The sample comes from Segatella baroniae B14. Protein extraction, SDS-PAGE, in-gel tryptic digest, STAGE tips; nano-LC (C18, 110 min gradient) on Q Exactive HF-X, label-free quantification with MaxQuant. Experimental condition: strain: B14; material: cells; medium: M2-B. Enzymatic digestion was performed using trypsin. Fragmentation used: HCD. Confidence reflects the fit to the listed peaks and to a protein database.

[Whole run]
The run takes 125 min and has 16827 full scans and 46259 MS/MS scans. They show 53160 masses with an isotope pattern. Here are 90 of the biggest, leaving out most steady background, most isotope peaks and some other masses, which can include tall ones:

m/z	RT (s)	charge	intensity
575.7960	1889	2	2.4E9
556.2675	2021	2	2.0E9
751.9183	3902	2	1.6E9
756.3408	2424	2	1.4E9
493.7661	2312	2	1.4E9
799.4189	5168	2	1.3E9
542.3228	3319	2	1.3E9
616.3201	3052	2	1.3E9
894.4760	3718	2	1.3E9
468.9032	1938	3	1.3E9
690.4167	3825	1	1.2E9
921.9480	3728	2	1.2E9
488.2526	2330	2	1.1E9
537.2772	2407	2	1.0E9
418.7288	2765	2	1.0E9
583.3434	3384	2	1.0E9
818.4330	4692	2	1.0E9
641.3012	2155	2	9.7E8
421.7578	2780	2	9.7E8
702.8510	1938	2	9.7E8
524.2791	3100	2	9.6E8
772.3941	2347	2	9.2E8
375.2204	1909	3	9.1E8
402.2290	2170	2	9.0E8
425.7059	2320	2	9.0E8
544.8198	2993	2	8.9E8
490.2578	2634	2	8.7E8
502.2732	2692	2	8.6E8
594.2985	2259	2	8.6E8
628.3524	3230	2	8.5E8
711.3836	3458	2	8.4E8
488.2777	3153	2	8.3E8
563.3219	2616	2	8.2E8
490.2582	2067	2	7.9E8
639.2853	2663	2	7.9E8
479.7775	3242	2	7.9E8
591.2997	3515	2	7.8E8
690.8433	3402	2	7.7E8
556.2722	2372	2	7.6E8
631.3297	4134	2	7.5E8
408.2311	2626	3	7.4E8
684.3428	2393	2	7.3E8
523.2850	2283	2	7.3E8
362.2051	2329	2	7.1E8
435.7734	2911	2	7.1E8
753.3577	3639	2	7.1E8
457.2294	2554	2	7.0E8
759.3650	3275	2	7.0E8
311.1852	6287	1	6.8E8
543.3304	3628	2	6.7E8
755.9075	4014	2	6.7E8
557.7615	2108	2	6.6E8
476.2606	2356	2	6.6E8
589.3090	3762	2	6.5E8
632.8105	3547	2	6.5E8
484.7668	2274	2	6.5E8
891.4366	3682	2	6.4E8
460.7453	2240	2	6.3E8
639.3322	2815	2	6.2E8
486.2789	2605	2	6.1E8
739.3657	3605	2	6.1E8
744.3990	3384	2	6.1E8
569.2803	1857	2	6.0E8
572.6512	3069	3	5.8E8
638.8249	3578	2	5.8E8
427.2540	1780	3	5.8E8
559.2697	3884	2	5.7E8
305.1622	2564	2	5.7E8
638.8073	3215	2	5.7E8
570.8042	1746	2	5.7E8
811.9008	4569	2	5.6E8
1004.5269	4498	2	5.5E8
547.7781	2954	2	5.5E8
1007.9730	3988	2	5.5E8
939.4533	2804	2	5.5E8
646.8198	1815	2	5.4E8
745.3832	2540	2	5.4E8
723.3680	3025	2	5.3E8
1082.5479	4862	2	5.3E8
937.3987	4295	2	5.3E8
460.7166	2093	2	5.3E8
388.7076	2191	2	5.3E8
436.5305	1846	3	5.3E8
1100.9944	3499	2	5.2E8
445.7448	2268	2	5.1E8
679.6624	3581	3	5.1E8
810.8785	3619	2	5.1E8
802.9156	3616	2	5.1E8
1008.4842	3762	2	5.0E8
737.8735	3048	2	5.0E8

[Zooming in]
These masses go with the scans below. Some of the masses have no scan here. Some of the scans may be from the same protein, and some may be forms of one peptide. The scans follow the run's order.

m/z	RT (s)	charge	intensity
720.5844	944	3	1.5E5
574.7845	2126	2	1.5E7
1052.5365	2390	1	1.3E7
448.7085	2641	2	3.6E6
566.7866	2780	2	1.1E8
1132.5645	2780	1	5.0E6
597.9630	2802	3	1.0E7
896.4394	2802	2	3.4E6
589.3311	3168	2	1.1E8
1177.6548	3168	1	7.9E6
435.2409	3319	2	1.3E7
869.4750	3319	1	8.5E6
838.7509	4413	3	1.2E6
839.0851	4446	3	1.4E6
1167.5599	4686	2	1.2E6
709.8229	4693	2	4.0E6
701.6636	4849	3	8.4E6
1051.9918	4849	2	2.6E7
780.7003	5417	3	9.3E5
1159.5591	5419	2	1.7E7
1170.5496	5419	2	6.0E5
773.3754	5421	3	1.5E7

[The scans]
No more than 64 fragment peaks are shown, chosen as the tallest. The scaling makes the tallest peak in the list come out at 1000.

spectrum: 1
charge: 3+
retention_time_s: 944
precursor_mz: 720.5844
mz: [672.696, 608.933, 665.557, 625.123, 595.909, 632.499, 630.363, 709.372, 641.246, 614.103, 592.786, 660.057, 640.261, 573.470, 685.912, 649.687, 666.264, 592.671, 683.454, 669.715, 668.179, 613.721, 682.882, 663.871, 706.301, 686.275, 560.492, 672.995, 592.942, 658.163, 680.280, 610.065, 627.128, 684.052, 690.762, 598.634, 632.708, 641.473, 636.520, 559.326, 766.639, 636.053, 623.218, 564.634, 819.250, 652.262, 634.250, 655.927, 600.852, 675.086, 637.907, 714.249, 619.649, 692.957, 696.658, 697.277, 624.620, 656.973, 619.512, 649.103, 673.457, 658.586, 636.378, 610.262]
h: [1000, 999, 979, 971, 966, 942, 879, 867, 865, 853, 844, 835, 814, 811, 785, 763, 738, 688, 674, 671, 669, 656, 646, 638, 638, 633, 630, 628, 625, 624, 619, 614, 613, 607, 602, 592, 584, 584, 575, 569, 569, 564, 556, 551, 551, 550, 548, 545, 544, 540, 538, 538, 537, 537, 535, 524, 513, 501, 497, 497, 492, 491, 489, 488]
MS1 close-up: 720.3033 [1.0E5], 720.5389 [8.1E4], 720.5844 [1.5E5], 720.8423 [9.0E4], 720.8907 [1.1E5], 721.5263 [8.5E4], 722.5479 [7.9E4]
Possible sequences: unidentified

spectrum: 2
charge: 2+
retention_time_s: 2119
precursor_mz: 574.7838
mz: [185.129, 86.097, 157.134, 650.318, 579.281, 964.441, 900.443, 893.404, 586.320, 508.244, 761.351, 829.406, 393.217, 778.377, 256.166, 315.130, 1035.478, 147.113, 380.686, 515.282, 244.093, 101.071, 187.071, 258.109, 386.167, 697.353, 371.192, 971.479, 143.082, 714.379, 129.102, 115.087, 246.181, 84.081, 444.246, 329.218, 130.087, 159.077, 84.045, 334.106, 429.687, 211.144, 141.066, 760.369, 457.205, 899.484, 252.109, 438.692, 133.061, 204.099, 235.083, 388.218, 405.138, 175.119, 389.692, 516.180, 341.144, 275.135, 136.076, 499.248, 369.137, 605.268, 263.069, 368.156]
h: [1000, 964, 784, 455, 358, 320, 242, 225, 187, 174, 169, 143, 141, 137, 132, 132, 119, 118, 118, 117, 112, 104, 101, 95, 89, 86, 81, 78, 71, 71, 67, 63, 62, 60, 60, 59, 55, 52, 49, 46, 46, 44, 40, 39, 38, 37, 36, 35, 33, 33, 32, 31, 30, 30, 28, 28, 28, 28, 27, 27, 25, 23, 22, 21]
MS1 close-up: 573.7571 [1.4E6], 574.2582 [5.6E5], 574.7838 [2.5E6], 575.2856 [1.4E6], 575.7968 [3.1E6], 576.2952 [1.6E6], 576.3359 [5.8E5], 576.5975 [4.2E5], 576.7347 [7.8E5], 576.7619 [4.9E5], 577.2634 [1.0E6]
Possible sequences:
1. LAADQAADM[Oxidation]VK | very strong
Peak annotations: b(2) = 185.129, imm(L/I) = 86.097, a(2) = 157.134, y(6) = 650.318, y(5) = 579.281, y(9) = 964.441, y(9)-CH4SO = 900.443, y(8) = 893.404, y(6)-CH4SO = 586.320, y(4) = 508.244, y(7)-NH3 = 761.351, y(8)-CH4SO = 829.406, y(3) = 393.217, y(7) = 778.377, b(3) = 256.166, int(ADQ) = 315.130, y(10) = 1035.478, y(1) = 147.113, y(7)-H2O++ = 380.686, y(5)-CH4SO = 515.282, int(DQ) = 244.093, imm(Q) = 101.071, int(AD) = 187.071, int(AAD) = 258.109, int(AADQ) = 386.167, b(4) = 371.192, y(10)-CH4SO = 971.479, int(AA) = 143.082, y(7)-CH4SO = 714.379, y(1)-H2O = 129.102, int(AA-CO) = 115.087, y(2) = 246.181, imm(K-NH3) = 84.081, y(4)-CH4SO = 444.246, y(3)-CH4SO = 329.218, y(1)-NH3 = 130.087, int(AD-CO) = 159.077, imm(Q-NH3) = 84.045, int(ADM[Oxidation]) = 334.106, y(7)-H2O = 760.369, y(8)-NH3++ = 438.692, y(7)++ = 389.692, b(5) = 499.248, int(DM[Oxidation]) = 263.069

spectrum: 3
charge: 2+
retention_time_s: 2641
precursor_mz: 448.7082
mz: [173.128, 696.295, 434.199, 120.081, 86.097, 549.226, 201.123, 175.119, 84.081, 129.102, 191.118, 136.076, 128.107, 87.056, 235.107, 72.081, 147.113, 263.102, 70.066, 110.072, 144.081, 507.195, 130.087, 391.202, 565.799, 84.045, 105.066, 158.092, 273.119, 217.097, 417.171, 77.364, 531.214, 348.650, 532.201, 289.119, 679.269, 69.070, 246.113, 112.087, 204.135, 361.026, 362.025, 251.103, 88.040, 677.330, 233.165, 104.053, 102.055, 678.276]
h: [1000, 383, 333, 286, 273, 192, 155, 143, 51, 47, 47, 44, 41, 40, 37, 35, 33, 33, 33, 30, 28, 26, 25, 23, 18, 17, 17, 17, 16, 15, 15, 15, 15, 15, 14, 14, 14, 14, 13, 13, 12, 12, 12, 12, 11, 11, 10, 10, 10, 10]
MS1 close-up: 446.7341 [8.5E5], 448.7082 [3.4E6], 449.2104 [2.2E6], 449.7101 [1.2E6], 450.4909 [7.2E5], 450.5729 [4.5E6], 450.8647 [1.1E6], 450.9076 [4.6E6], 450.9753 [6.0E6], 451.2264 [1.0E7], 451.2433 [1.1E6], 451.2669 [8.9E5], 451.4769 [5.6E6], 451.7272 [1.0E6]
Possible sequences:
1. SIFDGSDR | very strong
Peak annotations: a(2) = 173.128, y(6) = 696.295, y(4) = 434.199, imm(F) = 120.081, imm(L/I) = 86.097, y(5) = 549.226, b(2) = 201.123, y(1) = 175.119, int(FD-CO) = 235.107, int(FD) = 263.102, y(1)-NH3 = 158.092, y(2)-NH3 = 273.119, y(4)-NH3 = 417.171, y(5)-H2O = 531.214, y(6)++ = 348.650, y(5)-NH3 = 532.201, y(6)-NH3 = 679.269, imm(R-NH3) = 112.087, imm(D) = 88.040

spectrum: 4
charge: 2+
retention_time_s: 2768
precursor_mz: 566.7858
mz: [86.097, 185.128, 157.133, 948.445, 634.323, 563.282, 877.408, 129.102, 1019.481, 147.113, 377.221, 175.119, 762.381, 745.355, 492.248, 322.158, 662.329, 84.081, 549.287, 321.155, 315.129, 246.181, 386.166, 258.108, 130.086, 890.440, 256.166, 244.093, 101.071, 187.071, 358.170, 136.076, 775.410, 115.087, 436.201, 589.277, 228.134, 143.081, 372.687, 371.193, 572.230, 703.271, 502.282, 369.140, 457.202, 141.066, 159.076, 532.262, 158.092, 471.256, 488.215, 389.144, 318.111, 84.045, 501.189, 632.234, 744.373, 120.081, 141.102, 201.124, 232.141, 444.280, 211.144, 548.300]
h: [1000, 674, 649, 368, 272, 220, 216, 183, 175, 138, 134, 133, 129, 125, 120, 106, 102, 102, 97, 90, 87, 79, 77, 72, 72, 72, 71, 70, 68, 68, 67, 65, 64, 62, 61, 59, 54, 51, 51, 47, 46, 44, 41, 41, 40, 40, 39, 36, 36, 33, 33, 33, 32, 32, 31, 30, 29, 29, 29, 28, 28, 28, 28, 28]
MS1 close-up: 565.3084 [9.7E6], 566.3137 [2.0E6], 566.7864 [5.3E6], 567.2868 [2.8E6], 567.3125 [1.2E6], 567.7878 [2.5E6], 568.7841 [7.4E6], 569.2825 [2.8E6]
Compared with scan 2, the neutral mass is about 16.00 Da lighter. Recurring here: that scan's b(2), b(3), b(4), y(1) and y(2). Shifted by that mass: scan 2's y(3) to 377.221, y(4) to 492.248, y(5) to 563.282, y(6) to 634.323, y(7) to 762.381.
Possible sequences:
1. LAADQAADMVK | very strong
Peak annotations: imm(L/I) = 86.097, b(2) = 185.128, a(2) = 157.133, y(9) = 948.445, y(6) = 634.323, y(5) = 563.282, y(8) = 877.408, y(1)-H2O = 129.102, y(10) = 1019.481, y(1) = 147.113, y(3) = 377.221, y(7) = 762.381, y(7)-NH3 = 745.355, y(4) = 492.248, imm(K-NH3) = 84.081, int(ADQ) = 315.129, y(2) = 246.181, int(AADQ) = 386.166, int(AAD) = 258.108, y(1)-NH3 = 130.086, b(3) = 256.166, int(DQ) = 244.093, imm(Q) = 101.071, int(AD) = 187.071, int(AA-CO) = 115.087, int(AA) = 143.081, y(7)-H2O++ = 372.687, b(4) = 371.193, int(AD-CO) = 159.076, int(ADM) = 318.111, imm(Q-NH3) = 84.045, y(7)-H2O = 744.373

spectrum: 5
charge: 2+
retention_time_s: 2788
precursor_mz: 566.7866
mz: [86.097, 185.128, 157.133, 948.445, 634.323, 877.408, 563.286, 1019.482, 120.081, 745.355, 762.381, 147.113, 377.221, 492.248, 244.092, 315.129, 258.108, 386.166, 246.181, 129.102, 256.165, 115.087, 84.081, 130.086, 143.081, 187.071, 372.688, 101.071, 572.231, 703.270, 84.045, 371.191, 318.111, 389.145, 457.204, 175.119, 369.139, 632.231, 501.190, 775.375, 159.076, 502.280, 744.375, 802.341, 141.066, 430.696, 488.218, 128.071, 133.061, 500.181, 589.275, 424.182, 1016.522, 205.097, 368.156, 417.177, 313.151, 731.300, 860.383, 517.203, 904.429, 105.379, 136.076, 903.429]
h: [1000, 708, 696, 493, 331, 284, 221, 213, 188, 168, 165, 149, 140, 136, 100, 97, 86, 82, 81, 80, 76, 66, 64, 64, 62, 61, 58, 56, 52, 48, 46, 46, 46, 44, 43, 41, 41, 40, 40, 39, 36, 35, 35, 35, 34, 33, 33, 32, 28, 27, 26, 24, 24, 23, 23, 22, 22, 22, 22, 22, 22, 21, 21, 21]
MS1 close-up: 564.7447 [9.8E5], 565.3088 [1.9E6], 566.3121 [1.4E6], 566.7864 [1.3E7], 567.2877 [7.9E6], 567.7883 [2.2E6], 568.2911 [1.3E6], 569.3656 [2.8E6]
The same precursor as scan 4 and at about the same time. The peaks in common include that scan's y(3), y(4), y(5), y(6), y(7), y(8), y(9) and y(10).
Possible sequences:
1. LAADQAADMVK | very strong
Peak annotations: imm(L/I) = 86.097, b(2) = 185.128, a(2) = 157.133, y(9) = 948.445, y(6) = 634.323, y(8) = 877.408, y(5) = 563.286, y(10) = 1019.482, y(7)-NH3 = 745.355, y(7) = 762.381, y(1) = 147.113, y(3) = 377.221, y(4) = 492.248, int(DQ) = 244.092, int(ADQ) = 315.129, int(AAD) = 258.108, int(AADQ) = 386.166, y(2) = 246.181, y(1)-H2O = 129.102, b(3) = 256.165, int(AA-CO) = 115.087, imm(K-NH3) = 84.081, y(1)-NH3 = 130.086, int(AA) = 143.081, int(AD) = 187.071, y(7)-H2O++ = 372.688, imm(Q) = 101.071, imm(Q-NH3) = 84.045, b(4) = 371.191, int(ADM) = 318.111, int(AD-CO) = 159.076, y(7)-H2O = 744.375, y(8)-NH3++ = 430.696, int(ADMV) = 417.177, y(8)-NH3 = 860.383

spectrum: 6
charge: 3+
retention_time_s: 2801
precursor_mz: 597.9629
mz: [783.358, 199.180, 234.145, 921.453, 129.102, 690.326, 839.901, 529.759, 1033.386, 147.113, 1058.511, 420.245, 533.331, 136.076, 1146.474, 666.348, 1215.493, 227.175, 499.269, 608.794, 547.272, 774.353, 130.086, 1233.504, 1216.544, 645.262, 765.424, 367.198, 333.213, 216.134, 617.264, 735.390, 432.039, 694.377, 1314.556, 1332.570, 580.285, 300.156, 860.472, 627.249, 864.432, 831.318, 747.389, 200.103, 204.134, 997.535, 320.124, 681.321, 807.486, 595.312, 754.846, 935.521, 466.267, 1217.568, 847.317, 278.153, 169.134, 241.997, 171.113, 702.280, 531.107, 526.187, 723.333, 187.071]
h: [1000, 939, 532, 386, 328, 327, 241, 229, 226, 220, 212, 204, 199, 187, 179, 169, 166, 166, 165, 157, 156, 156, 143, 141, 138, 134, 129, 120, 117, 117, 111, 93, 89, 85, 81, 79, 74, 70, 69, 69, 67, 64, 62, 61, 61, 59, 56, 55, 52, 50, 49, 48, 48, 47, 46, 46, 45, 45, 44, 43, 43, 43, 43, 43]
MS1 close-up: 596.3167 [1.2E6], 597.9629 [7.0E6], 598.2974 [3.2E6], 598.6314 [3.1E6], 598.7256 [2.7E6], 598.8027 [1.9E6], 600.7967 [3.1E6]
Possible sequences:
1. IIGEYGTHGESDISVSK | very strong
Peak annotations: y(15)++ = 783.358, a(2) = 199.180, y(2) = 234.145, y(9) = 921.453, y(1)-H2O = 129.102, y(13)++ = 690.326, y(16)++ = 839.901, y(10)++ = 529.759, y(1) = 147.113, y(10) = 1058.511, y(4) = 420.245, y(5) = 533.331, imm(Y) = 136.076, b(2) = 227.175, y(12)++ = 608.794, y(15)-H2O++ = 774.353, y(1)-NH3 = 130.086, y(3) = 333.213, y(2)-H2O = 216.134, y(7) = 735.390, y(11)++ = 580.285, int(IGE) = 300.156, y(8) = 864.432, y(13)-H2O++ = 681.321, y(14)++ = 754.846, int(IG) = 171.113, int(GE) = 187.071

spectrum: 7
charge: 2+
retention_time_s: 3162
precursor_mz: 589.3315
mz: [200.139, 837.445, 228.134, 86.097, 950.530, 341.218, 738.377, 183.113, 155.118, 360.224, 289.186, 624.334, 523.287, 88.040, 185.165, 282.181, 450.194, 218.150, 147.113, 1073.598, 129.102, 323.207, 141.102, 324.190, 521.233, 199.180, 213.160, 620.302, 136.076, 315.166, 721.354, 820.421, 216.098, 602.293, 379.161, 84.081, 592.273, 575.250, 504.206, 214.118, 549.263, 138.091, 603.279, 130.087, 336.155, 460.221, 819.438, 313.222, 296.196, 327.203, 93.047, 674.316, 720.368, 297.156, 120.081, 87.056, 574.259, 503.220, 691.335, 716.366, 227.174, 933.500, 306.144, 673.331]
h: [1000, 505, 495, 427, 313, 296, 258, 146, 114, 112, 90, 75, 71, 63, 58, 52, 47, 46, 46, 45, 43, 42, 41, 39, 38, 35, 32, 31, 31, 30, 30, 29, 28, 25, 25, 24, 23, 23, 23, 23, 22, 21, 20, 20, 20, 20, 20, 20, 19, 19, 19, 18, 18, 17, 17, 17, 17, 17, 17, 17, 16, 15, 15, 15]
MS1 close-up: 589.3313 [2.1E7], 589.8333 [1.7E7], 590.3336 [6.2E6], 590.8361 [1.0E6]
Possible sequences:
1. NLIVNTYAAAK | very strong
Peak annotations: a(2) = 200.139, y(8) = 837.445, b(2) = 228.134, imm(L/I) = 86.097, y(9) = 950.530, b(3) = 341.218, y(7) = 738.377, y(4) = 360.224, y(3) = 289.186, y(6) = 624.334, y(5) = 523.287, int(IV-CO) = 185.165, int(NTYA) = 450.194, y(2) = 218.150, y(1) = 147.113, y(1)-H2O = 129.102, b(3)-H2O = 323.207, b(3)-NH3 = 324.190, int(LI-CO) = 199.180, int(IV) = 213.160, imm(Y) = 136.076, int(VNT) = 315.166, y(7)-NH3 = 721.354, y(8)-NH3 = 820.421, int(NT) = 216.098, int(NTY) = 379.161, imm(K-NH3) = 84.081, int(VN) = 214.118, y(1)-NH3 = 130.087, int(TYA) = 336.155, y(8)-H2O = 819.438, a(3) = 313.222, int(IVN) = 327.203, y(7)-H2O = 720.368, int(VNT-H2O) = 297.156, a(1) = 87.056, int(LI) = 227.174, y(9)-NH3 = 933.500, int(YAA) = 306.144

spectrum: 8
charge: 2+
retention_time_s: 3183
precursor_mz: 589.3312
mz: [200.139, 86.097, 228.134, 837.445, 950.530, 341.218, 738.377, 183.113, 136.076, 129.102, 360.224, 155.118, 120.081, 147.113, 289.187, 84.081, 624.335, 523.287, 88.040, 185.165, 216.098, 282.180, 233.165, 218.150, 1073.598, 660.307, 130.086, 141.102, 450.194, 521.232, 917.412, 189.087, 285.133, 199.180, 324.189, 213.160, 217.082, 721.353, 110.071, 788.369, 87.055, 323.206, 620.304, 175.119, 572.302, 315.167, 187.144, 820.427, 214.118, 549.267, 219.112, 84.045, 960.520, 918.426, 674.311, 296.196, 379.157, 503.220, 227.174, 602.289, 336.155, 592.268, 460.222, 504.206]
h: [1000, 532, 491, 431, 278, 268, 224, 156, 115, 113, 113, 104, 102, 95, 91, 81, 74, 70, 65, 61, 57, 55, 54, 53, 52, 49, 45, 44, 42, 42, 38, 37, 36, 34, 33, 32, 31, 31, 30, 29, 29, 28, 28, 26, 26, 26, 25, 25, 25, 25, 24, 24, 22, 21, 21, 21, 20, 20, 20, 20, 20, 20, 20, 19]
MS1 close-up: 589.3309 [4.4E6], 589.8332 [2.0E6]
The same precursor as scan 7 and at about the same time. Recurring here: scan 7's y(2), y(3), y(4), y(5), y(6), y(7), y(8) and y(9).
Possible sequences:
1. NLIVNTYAAAK | very strong
Peak annotations: a(2) = 200.139, imm(L/I) = 86.097, b(2) = 228.134, y(8) = 837.445, y(9) = 950.530, b(3) = 341.218, y(7) = 738.377, imm(Y) = 136.076, y(1)-H2O = 129.102, y(4) = 360.224, y(1) = 147.113, y(3) = 289.187, imm(K-NH3) = 84.081, y(6) = 624.335, y(5) = 523.287, int(IV-CO) = 185.165, int(NT) = 216.098, y(2) = 218.150, y(1)-NH3 = 130.086, int(LI-CO) = 199.180, b(3)-NH3 = 324.189, int(IV) = 213.160, y(7)-NH3 = 721.353, a(1) = 87.055, b(3)-H2O = 323.206, int(VNT) = 315.167, y(8)-NH3 = 820.427, int(VN) = 214.118, b(9) = 960.520, int(LI) = 227.174, int(TYA) = 336.155

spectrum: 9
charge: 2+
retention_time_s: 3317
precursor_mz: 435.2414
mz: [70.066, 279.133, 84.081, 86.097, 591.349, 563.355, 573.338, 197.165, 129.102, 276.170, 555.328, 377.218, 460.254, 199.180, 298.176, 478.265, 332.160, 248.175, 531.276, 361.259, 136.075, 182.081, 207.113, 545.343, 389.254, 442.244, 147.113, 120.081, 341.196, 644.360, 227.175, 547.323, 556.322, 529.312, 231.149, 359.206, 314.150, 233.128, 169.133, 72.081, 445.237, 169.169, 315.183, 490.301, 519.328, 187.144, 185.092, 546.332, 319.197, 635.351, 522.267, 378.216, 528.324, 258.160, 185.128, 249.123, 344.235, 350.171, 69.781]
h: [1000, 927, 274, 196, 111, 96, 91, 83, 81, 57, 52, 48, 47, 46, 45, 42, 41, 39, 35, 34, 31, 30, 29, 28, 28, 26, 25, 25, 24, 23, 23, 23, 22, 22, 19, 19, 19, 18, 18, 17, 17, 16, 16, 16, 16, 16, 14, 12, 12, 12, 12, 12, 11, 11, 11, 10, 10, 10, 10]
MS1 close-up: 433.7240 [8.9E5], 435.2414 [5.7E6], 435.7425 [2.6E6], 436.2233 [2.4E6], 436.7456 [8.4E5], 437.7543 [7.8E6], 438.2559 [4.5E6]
Possible sequences:
1. KFTTIPY | strong
Peak annotations: imm(P) = 70.066, y(2) = 279.133, imm(K-NH3) = 84.081, imm(L/I) = 86.097, b(5) = 591.349, a(5) = 563.355, b(5)-H2O = 573.338, b(2) = 276.170, b(3) = 377.218, b(4)-H2O = 460.254, b(4) = 478.265, int(FTT-H2O) = 332.160, a(2) = 248.175, imm(Y) = 136.075, y(1) = 182.081, imm(F) = 120.081, b(3)-H2O = 359.206, b(2)-H2O = 258.160, int(FT) = 249.123, int(FTT) = 350.171

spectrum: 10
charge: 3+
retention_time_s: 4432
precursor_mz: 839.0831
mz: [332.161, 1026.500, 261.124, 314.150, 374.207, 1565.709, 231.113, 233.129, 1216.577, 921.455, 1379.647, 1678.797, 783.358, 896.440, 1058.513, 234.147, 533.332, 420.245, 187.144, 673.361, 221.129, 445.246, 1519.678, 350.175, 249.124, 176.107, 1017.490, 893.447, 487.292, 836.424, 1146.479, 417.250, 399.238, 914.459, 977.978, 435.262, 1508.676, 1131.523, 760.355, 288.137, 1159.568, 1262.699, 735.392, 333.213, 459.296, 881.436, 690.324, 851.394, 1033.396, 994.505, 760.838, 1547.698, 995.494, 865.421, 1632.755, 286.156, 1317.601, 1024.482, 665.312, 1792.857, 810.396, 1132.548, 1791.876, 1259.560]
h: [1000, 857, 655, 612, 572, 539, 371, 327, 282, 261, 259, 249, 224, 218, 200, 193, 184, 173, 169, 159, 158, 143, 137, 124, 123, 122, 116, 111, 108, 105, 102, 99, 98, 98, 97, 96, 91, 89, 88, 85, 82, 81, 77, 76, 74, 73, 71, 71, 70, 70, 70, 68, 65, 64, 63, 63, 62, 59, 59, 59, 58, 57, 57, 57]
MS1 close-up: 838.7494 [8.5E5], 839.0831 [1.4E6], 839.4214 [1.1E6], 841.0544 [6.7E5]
Possible sequences:
1. FTTIPYIIGEYGTHGESDISVSK via the M+1 peak | very strong
Peak annotations: b(3)-H2O = 332.161, y(19)++ = 1026.500, int(PY) = 261.124, int(IPY) = 374.207, y(15) = 1565.709, b(2)-H2O = 231.113, int(PY-CO) = 233.129, y(12) = 1216.577, y(9) = 921.455, y(13) = 1379.647, y(16) = 1678.797, y(15)++ = 783.358, y(17)++ = 896.440, y(10) = 1058.513, y(2) = 234.147, y(5) = 533.332, y(4) = 420.245, int(PYIIGE) = 673.361, a(2) = 221.129, b(4)-H2O = 445.246, b(3) = 350.175, b(2) = 249.124, y(19)-H2O++ = 1017.490, int(IPYI) = 487.292, y(18)++ = 977.978, y(14) = 1508.676, y(11) = 1159.568, y(7) = 735.392, y(3) = 333.213, b(16)-H2O++ = 881.436, y(13)++ = 690.324, y(15)-H2O = 1547.698, y(17) = 1791.876

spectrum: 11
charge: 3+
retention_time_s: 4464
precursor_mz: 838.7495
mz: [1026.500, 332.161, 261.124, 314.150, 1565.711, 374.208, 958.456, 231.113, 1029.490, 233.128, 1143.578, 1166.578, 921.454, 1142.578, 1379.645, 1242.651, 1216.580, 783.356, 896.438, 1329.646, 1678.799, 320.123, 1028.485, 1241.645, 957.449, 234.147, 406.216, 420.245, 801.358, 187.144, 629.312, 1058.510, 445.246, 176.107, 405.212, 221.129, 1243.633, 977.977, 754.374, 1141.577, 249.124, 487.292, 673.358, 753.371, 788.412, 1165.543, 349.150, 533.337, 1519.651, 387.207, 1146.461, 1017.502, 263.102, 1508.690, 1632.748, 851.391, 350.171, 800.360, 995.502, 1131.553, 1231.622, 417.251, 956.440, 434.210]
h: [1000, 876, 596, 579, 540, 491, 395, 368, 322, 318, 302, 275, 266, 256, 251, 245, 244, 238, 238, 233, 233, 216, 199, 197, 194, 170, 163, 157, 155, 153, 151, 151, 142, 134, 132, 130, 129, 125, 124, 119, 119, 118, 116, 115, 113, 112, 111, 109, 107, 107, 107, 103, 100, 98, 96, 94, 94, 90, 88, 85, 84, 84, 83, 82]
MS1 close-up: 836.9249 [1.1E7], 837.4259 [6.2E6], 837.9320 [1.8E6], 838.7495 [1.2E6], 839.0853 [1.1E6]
Against scan 6, the neutral mass is about 722.36 Da heavier. The peaks in common include scan 6's y(2), y(4), y(5), y(9), y(10) and y(15)++.
Possible sequences:
1. FTTIPYIIGEYGTHGESDISVSK | very strong
Peak annotations: y(19)++ = 1026.500, b(3)-H2O = 332.161, int(PY) = 261.124, y(15) = 1565.711, int(IPY) = 374.208, b(2)-H2O = 231.113, int(PY-CO) = 233.128, y(9) = 921.454, y(13) = 1379.645, y(12) = 1216.580, y(15)++ = 783.356, y(17)++ = 896.438, y(16) = 1678.799, y(2) = 234.147, y(4) = 420.245, y(10) = 1058.510, b(4)-H2O = 445.246, a(2) = 221.129, y(18)++ = 977.977, b(2) = 249.124, int(IPYI) = 487.292, int(PYIIGE) = 673.358, y(5) = 533.337, y(19)-H2O++ = 1017.502, y(14) = 1508.690, b(3) = 350.171

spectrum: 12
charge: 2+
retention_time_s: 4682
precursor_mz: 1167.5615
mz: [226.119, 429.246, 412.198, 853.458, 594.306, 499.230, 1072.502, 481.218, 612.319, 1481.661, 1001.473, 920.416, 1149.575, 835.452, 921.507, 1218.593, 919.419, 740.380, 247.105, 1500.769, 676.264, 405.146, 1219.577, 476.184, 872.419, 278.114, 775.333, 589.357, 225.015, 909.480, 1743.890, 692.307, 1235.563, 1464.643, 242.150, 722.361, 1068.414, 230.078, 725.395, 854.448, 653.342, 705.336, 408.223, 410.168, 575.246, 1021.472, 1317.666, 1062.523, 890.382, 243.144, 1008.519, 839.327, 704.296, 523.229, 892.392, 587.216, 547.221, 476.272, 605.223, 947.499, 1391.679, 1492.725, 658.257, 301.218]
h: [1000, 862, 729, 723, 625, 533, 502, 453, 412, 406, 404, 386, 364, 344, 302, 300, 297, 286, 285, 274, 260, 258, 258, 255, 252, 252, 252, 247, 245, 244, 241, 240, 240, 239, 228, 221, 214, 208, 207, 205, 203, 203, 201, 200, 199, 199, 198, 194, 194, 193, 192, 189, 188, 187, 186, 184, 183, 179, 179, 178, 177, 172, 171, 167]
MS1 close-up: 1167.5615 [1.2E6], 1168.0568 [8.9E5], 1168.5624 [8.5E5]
Possible sequences:
1. IQPQWSLPTVVEAM[Oxidation]QEAYNN | strong
Peak annotations: b(7) = 853.458, y(13) = 1481.661, b(7)-H2O = 835.452, b(6) = 740.380, y(2) = 247.105, y(13)-NH3 = 1464.643, b(2) = 242.150, b(6)-H2O = 722.361, y(2)-NH3 = 230.078, b(5) = 653.342, y(3) = 410.168

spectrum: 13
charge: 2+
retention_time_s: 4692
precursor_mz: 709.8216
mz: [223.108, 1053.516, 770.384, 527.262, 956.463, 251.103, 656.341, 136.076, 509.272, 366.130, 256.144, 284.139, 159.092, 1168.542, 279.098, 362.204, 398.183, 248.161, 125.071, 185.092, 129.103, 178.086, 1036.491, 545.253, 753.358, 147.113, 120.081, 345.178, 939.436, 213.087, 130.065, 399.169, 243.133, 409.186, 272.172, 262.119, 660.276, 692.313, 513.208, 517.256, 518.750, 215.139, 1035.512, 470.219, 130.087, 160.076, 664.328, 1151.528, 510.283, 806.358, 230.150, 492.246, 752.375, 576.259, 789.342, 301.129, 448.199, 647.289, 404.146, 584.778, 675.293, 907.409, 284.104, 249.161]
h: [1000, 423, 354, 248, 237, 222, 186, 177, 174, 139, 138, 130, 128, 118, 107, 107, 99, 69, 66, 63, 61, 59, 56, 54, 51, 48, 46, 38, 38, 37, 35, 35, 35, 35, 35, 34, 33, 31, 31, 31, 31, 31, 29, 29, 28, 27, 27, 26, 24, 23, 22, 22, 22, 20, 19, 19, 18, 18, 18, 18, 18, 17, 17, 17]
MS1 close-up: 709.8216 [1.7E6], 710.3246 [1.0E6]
Possible sequences:
1. SYDPWNFFNTK | very strong
Peak annotations: a(2) = 223.108, y(8) = 1053.516, y(6) = 770.384, y(8)++ = 527.262, y(7) = 956.463, b(2) = 251.103, y(5) = 656.341, imm(Y) = 136.076, y(4) = 509.272, b(3) = 366.130, int(PW-CO) = 256.144, int(PW) = 284.139, imm(W) = 159.092, y(9) = 1168.542, int(YD) = 279.098, y(3) = 362.204, int(PWN) = 398.183, y(2) = 248.161, int(DP-CO) = 185.092, y(1)-H2O = 129.103, y(8)-NH3 = 1036.491, int(PWNF) = 545.253, y(6)-NH3 = 753.358, y(1) = 147.113, imm(F) = 120.081, y(3)-NH3 = 345.178, y(7)-NH3 = 939.436, int(DP) = 213.087, int(DPW) = 399.169, int(NFF) = 409.186, int(NF) = 262.119, int(DPWN) = 513.208, y(8)-NH3++ = 518.750, y(8)-H2O = 1035.512, y(7)-NH3++ = 470.219, y(1)-NH3 = 130.087, int(PWNFFN) = 806.358, y(2)-H2O = 230.150, y(4)-NH3 = 492.246, y(6)-H2O = 752.375, y(9)-NH3++ = 576.259, int(WN) = 301.129, int(WNF) = 448.199, y(9)++ = 584.778

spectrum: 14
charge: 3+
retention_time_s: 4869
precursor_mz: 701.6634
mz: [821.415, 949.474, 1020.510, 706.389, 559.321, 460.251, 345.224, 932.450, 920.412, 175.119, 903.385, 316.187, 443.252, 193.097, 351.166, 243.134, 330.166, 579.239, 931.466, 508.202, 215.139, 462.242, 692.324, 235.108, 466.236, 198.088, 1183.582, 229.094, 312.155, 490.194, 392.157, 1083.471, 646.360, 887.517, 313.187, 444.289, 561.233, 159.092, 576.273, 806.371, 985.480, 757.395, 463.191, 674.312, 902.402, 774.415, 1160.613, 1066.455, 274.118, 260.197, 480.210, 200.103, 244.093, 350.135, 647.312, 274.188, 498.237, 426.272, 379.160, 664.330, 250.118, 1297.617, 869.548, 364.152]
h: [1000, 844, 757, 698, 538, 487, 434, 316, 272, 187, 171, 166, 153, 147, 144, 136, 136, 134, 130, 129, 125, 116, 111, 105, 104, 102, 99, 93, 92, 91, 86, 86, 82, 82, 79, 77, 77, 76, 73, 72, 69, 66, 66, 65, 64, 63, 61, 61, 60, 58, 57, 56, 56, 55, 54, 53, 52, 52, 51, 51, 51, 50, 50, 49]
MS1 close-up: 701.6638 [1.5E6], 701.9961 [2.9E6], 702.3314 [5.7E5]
Possible sequences:
1. ASGYEALNNYAQDFVDAVR | very strong
Peak annotations: y(7) = 821.415, y(8) = 949.474, y(9) = 1020.510, y(6) = 706.389, y(5) = 559.321, y(4) = 460.251, y(3) = 345.224, y(8)-NH3 = 932.450, b(9) = 920.412, y(1) = 175.119, b(9)-NH3 = 903.385, a(4) = 351.166, b(6) = 579.239, y(8)-H2O = 931.466, b(5) = 508.202, b(7) = 692.324, int(YA) = 235.108, y(8)-H2O++ = 466.236, b(3)-H2O = 198.088, y(10) = 1183.582, int(NN) = 229.094, b(5)-H2O = 490.194, int(NNY) = 392.157, b(10) = 1083.471, b(6)-H2O = 561.233, b(8) = 806.371, int(NNYA) = 463.191, b(7)-H2O = 674.312, b(9)-H2O = 902.402, b(10)-NH3 = 1066.455, a(5) = 480.210, int(AQ) = 200.103, int(QD) = 244.093, int(GYE) = 350.135, y(2) = 274.188, b(4) = 379.160, a(7) = 664.330, y(11) = 1297.617, int(YEA) = 364.152

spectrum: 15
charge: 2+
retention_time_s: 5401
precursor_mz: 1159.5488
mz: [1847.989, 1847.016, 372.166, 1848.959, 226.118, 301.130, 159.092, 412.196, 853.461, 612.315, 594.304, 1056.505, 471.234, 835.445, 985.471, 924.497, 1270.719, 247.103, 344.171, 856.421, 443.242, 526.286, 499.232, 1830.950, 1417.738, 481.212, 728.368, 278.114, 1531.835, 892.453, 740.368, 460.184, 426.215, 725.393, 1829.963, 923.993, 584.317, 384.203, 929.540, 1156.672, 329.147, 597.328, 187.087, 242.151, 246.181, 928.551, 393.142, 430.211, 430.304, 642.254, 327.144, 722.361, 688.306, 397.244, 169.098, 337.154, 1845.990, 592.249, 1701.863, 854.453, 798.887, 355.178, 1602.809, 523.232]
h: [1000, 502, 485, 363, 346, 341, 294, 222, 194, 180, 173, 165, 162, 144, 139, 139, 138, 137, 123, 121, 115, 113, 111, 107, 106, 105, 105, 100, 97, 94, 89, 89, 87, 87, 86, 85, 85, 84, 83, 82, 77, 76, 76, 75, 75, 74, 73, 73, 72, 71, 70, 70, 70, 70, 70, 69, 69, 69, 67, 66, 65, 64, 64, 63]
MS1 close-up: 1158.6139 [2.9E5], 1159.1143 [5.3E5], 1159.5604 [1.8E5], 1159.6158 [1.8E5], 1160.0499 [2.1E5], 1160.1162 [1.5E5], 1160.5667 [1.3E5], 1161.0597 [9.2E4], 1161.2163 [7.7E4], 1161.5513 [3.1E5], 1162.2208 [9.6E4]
Compared with scan 12, this peptide measures about 16.03 Da lighter. Recurring here: scan 12's b(2), b(6), b(7) and y(2).
Possible sequences:
1. IQPQWSLPTVVEAMQEAYNN | strong
Peak annotations: imm(W) = 159.092, b(7) = 853.461, b(7)-H2O = 835.445, y(2) = 247.103, y(4) = 481.212, b(6) = 740.368, b(2) = 242.151, y(3)-NH3 = 393.142, b(6)-H2O = 722.361
Likely also present: GGWAVPAFNFNNLEQLQAIVK/2 at m/z 1158.61, with y(2) = 246.181, b(3) = 301.130, b(4) = 372.166, y(4) = 430.304, b(5) = 471.234, y(8) = 928.551, y(16) = 1845.990

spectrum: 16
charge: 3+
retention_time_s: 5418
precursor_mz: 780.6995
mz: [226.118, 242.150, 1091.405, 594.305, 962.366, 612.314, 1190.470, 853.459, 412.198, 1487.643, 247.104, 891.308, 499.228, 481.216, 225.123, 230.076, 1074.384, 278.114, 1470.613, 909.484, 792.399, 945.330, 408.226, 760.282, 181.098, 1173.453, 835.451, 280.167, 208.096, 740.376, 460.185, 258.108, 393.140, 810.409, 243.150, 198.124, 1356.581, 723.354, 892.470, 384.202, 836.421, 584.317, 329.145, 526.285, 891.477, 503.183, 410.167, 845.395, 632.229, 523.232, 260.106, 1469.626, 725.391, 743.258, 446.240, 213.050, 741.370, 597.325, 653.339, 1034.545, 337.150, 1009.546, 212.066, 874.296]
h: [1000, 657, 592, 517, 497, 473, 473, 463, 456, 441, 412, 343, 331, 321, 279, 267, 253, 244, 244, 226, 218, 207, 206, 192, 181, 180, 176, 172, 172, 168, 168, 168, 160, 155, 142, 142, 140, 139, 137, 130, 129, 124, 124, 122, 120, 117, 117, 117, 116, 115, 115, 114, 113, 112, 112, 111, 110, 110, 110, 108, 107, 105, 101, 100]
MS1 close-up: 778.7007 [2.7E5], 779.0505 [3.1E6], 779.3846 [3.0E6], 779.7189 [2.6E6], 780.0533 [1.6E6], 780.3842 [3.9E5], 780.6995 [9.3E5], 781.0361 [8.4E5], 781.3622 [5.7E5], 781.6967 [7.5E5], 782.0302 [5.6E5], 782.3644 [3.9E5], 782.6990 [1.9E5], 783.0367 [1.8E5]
Relative to scan 15, the neutral mass is about 21.99 Da heavier. Recurring here: that scan's b(2), b(6), b(7) and y(2).
Possible sequences:
1. IQPQWSLPTVVEAMQEAYNN and a sodium ion in place of a proton (+21.982 Da), position not fixed by the fragments | strong
Peak annotations: int(QP) = 226.118, b(2) = 242.150, y(9) = 1091.405, y(8) = 962.366, int(PQWSL) = 612.314, y(10) = 1190.470, b(7) = 853.459, int(PQW) = 412.198, y(13) = 1487.643, y(2) = 247.104, int(PQWS) = 499.228, b(2)-NH3 = 225.123, y(2)-NH3 = 230.076, y(9)-NH3 = 1074.384, int(YN) = 278.114, y(13)-NH3 = 1470.613, y(8)-NH3 = 945.330, y(6) = 760.282, y(10)-NH3 = 1173.453, b(7)-H2O = 835.451, b(6) = 740.376, int(EAMQ) = 460.185, y(3)-NH3 = 393.140, int(QP-CO) = 198.124, b(6)-NH3 = 723.354, b(7)-NH3 = 836.421, int(PTVVE) = 526.285, y(3) = 410.167, y(5) = 632.229, int(MQ) = 260.106, y(13)-H2O = 1469.626, y(6)-NH3 = 743.258, int(PTVVEA) = 597.325, b(5) = 653.339, y(7)-NH3 = 874.296

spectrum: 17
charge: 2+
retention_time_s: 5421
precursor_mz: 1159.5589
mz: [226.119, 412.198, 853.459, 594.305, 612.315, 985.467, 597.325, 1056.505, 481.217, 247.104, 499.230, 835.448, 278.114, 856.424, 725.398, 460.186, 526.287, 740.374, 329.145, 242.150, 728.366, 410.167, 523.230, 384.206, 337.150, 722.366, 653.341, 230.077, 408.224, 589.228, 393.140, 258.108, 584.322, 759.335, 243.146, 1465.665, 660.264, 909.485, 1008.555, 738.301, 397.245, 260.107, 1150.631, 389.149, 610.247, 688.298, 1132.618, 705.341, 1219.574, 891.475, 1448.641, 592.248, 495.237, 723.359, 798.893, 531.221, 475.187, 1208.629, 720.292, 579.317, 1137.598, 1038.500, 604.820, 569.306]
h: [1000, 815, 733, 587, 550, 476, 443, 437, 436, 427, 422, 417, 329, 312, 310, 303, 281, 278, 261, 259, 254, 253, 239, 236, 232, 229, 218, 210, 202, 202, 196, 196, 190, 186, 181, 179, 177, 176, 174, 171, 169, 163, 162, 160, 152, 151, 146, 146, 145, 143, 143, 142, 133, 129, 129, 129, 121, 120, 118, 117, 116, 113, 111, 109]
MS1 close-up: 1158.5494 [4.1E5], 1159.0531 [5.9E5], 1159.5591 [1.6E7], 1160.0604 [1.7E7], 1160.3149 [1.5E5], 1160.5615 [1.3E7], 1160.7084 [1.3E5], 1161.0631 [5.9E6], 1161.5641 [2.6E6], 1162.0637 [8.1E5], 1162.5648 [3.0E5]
Same precursor as scan 15 and at about the same time. Shared peaks include scan 15's b(2), b(6), b(7) and y(2).
Possible sequences:
1. IQPQWSLPTVVEAMQEAYNN | strong
Peak annotations: int(PQW) = 412.198, b(7) = 853.459, int(PQWSL) = 612.315, int(PTVVEA) = 597.325, y(2) = 247.104, int(PQWS) = 499.230, b(7)-H2O = 835.448, int(EAMQ) = 460.186, int(PTVVE) = 526.287, b(6) = 740.374, int(QEA) = 329.145, b(2) = 242.150, y(3) = 410.167, b(6)-H2O = 722.366, b(5) = 653.341, y(2)-NH3 = 230.077, y(3)-NH3 = 393.140, y(13) = 1465.665, y(6) = 738.301, int(PTVV) = 397.245, b(10) = 1150.631, int(MQE) = 389.149, y(5) = 610.247, b(10)-H2O = 1132.618, y(13)-NH3 = 1448.641, y(6)-H2O = 720.292

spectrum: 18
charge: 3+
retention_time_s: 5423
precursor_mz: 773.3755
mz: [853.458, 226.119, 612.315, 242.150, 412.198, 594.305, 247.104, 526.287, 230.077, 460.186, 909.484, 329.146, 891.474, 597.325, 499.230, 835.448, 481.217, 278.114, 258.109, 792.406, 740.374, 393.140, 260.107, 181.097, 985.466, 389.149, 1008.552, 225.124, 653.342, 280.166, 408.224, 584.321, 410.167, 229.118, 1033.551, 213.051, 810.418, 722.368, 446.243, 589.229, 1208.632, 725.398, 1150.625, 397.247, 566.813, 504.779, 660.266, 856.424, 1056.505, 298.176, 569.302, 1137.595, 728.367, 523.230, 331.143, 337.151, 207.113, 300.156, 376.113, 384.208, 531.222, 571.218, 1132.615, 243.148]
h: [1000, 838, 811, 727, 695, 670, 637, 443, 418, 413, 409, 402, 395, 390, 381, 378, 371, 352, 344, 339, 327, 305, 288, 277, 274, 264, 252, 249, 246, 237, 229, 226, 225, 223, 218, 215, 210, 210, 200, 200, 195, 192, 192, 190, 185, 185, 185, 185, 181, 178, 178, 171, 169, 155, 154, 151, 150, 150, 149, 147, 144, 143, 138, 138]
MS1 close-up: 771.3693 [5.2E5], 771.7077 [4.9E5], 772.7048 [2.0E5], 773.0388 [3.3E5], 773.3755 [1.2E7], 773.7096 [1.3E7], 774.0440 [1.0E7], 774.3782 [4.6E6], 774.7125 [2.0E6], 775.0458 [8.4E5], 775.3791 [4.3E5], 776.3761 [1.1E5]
The same neutral mass as scan 17, at another charge and at about the same time. The peaks in common include scan 17's b(2), b(5), b(6), b(7), b(10), y(2) and y(3).
Possible sequences:
1. IQPQWSLPTVVEAMQEAYNN | strong
Peak annotations: b(7) = 853.458, int(PQWSL) = 612.315, b(2) = 242.150, int(PQW) = 412.198, y(2) = 247.104, int(PTVVE) = 526.287, y(2)-NH3 = 230.077, int(EAMQ) = 460.186, int(QEA) = 329.146, int(PTVVEA) = 597.325, int(PQWS) = 499.230, b(7)-H2O = 835.448, b(6) = 740.374, y(3)-NH3 = 393.140, int(MQE) = 389.149, b(2)-NH3 = 225.124, b(5) = 653.342, int(SLP-H2O) = 280.166, y(3) = 410.167, b(9)-H2O = 1033.551, b(6)-H2O = 722.368, b(10) = 1150.625, int(PTVV) = 397.247, int(SLP) = 298.176, int(AMQ) = 331.143, int(VEA) = 300.156, b(10)-H2O = 1132.615

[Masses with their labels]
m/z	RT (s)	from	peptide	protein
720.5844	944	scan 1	no label	-
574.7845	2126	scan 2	LAADQAADM[Oxidation]VK	B-1,4-endoglucanase (D8DY19)
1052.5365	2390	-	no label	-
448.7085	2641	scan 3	SIFDGSDR	B-1,4-endoglucanase (D8DY19)
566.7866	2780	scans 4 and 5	LAADQAADMVK	B-1,4-endoglucanase (D8DY19)
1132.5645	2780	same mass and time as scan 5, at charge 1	LAADQAADMVK	B-1,4-endoglucanase (D8DY19)
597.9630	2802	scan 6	IIGEYGTHGESDISVSK	B-1,4-endoglucanase (D8DY19)
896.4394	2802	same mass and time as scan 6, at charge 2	IIGEYGTHGESDISVSK	B-1,4-endoglucanase (D8DY19)
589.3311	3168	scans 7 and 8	NLIVNTYAAAK	B-1,4-endoglucanase (D8DY19)
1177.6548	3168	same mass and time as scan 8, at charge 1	NLIVNTYAAAK	B-1,4-endoglucanase (D8DY19)
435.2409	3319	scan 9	KFTTIPY	B-1,4-endoglucanase (D8DY19)
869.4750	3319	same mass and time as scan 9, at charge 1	KFTTIPY	B-1,4-endoglucanase (D8DY19)
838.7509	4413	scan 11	FTTIPYIIGEYGTHGESDISVSK	B-1,4-endoglucanase (D8DY19)
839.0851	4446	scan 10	FTTIPYIIGEYGTHGESDISVSK via the M+1 peak	B-1,4-endoglucanase (D8DY19)
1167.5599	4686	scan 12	IQPQWSLPTVVEAM[Oxidation]QEAYNN	B-1,4-endoglucanase (D8DY19)
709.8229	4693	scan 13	SYDPWNFFNTK	B-1,4-endoglucanase (D8DY19)
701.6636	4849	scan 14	ASGYEALNNYAQDFVDAVR	B-1,4-endoglucanase (D8DY19)
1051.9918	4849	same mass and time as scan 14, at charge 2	ASGYEALNNYAQDFVDAVR	B-1,4-endoglucanase (D8DY19)
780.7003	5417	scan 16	IQPQWSLPTVVEAMQEAYNN with a sodium ion in place of a proton (+21.982 Da) (unlocalised)	B-1,4-endoglucanase (D8DY19)
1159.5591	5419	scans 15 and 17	IQPQWSLPTVVEAMQEAYNN	B-1,4-endoglucanase (D8DY19)
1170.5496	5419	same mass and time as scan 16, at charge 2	IQPQWSLPTVVEAMQEAYNN plus a sodium ion in place of a proton (+21.982 Da), site not determined	B-1,4-endoglucanase (D8DY19)
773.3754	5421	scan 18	IQPQWSLPTVVEAMQEAYNN	B-1,4-endoglucanase (D8DY19)

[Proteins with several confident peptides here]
- Scans 2, 3, 4, 5, 6, 7, 8, 9, 10, 11, 12, 13, 14, 15, 16, 17 and 18: 9 peptides of B-1,4-endoglucanase (PBR_0368, D8DY19, Segatella baroniae). These scans cover residues 599-617, 627-637, 662-672, 693-716, 725-735 and 749-776 of its 776 residues.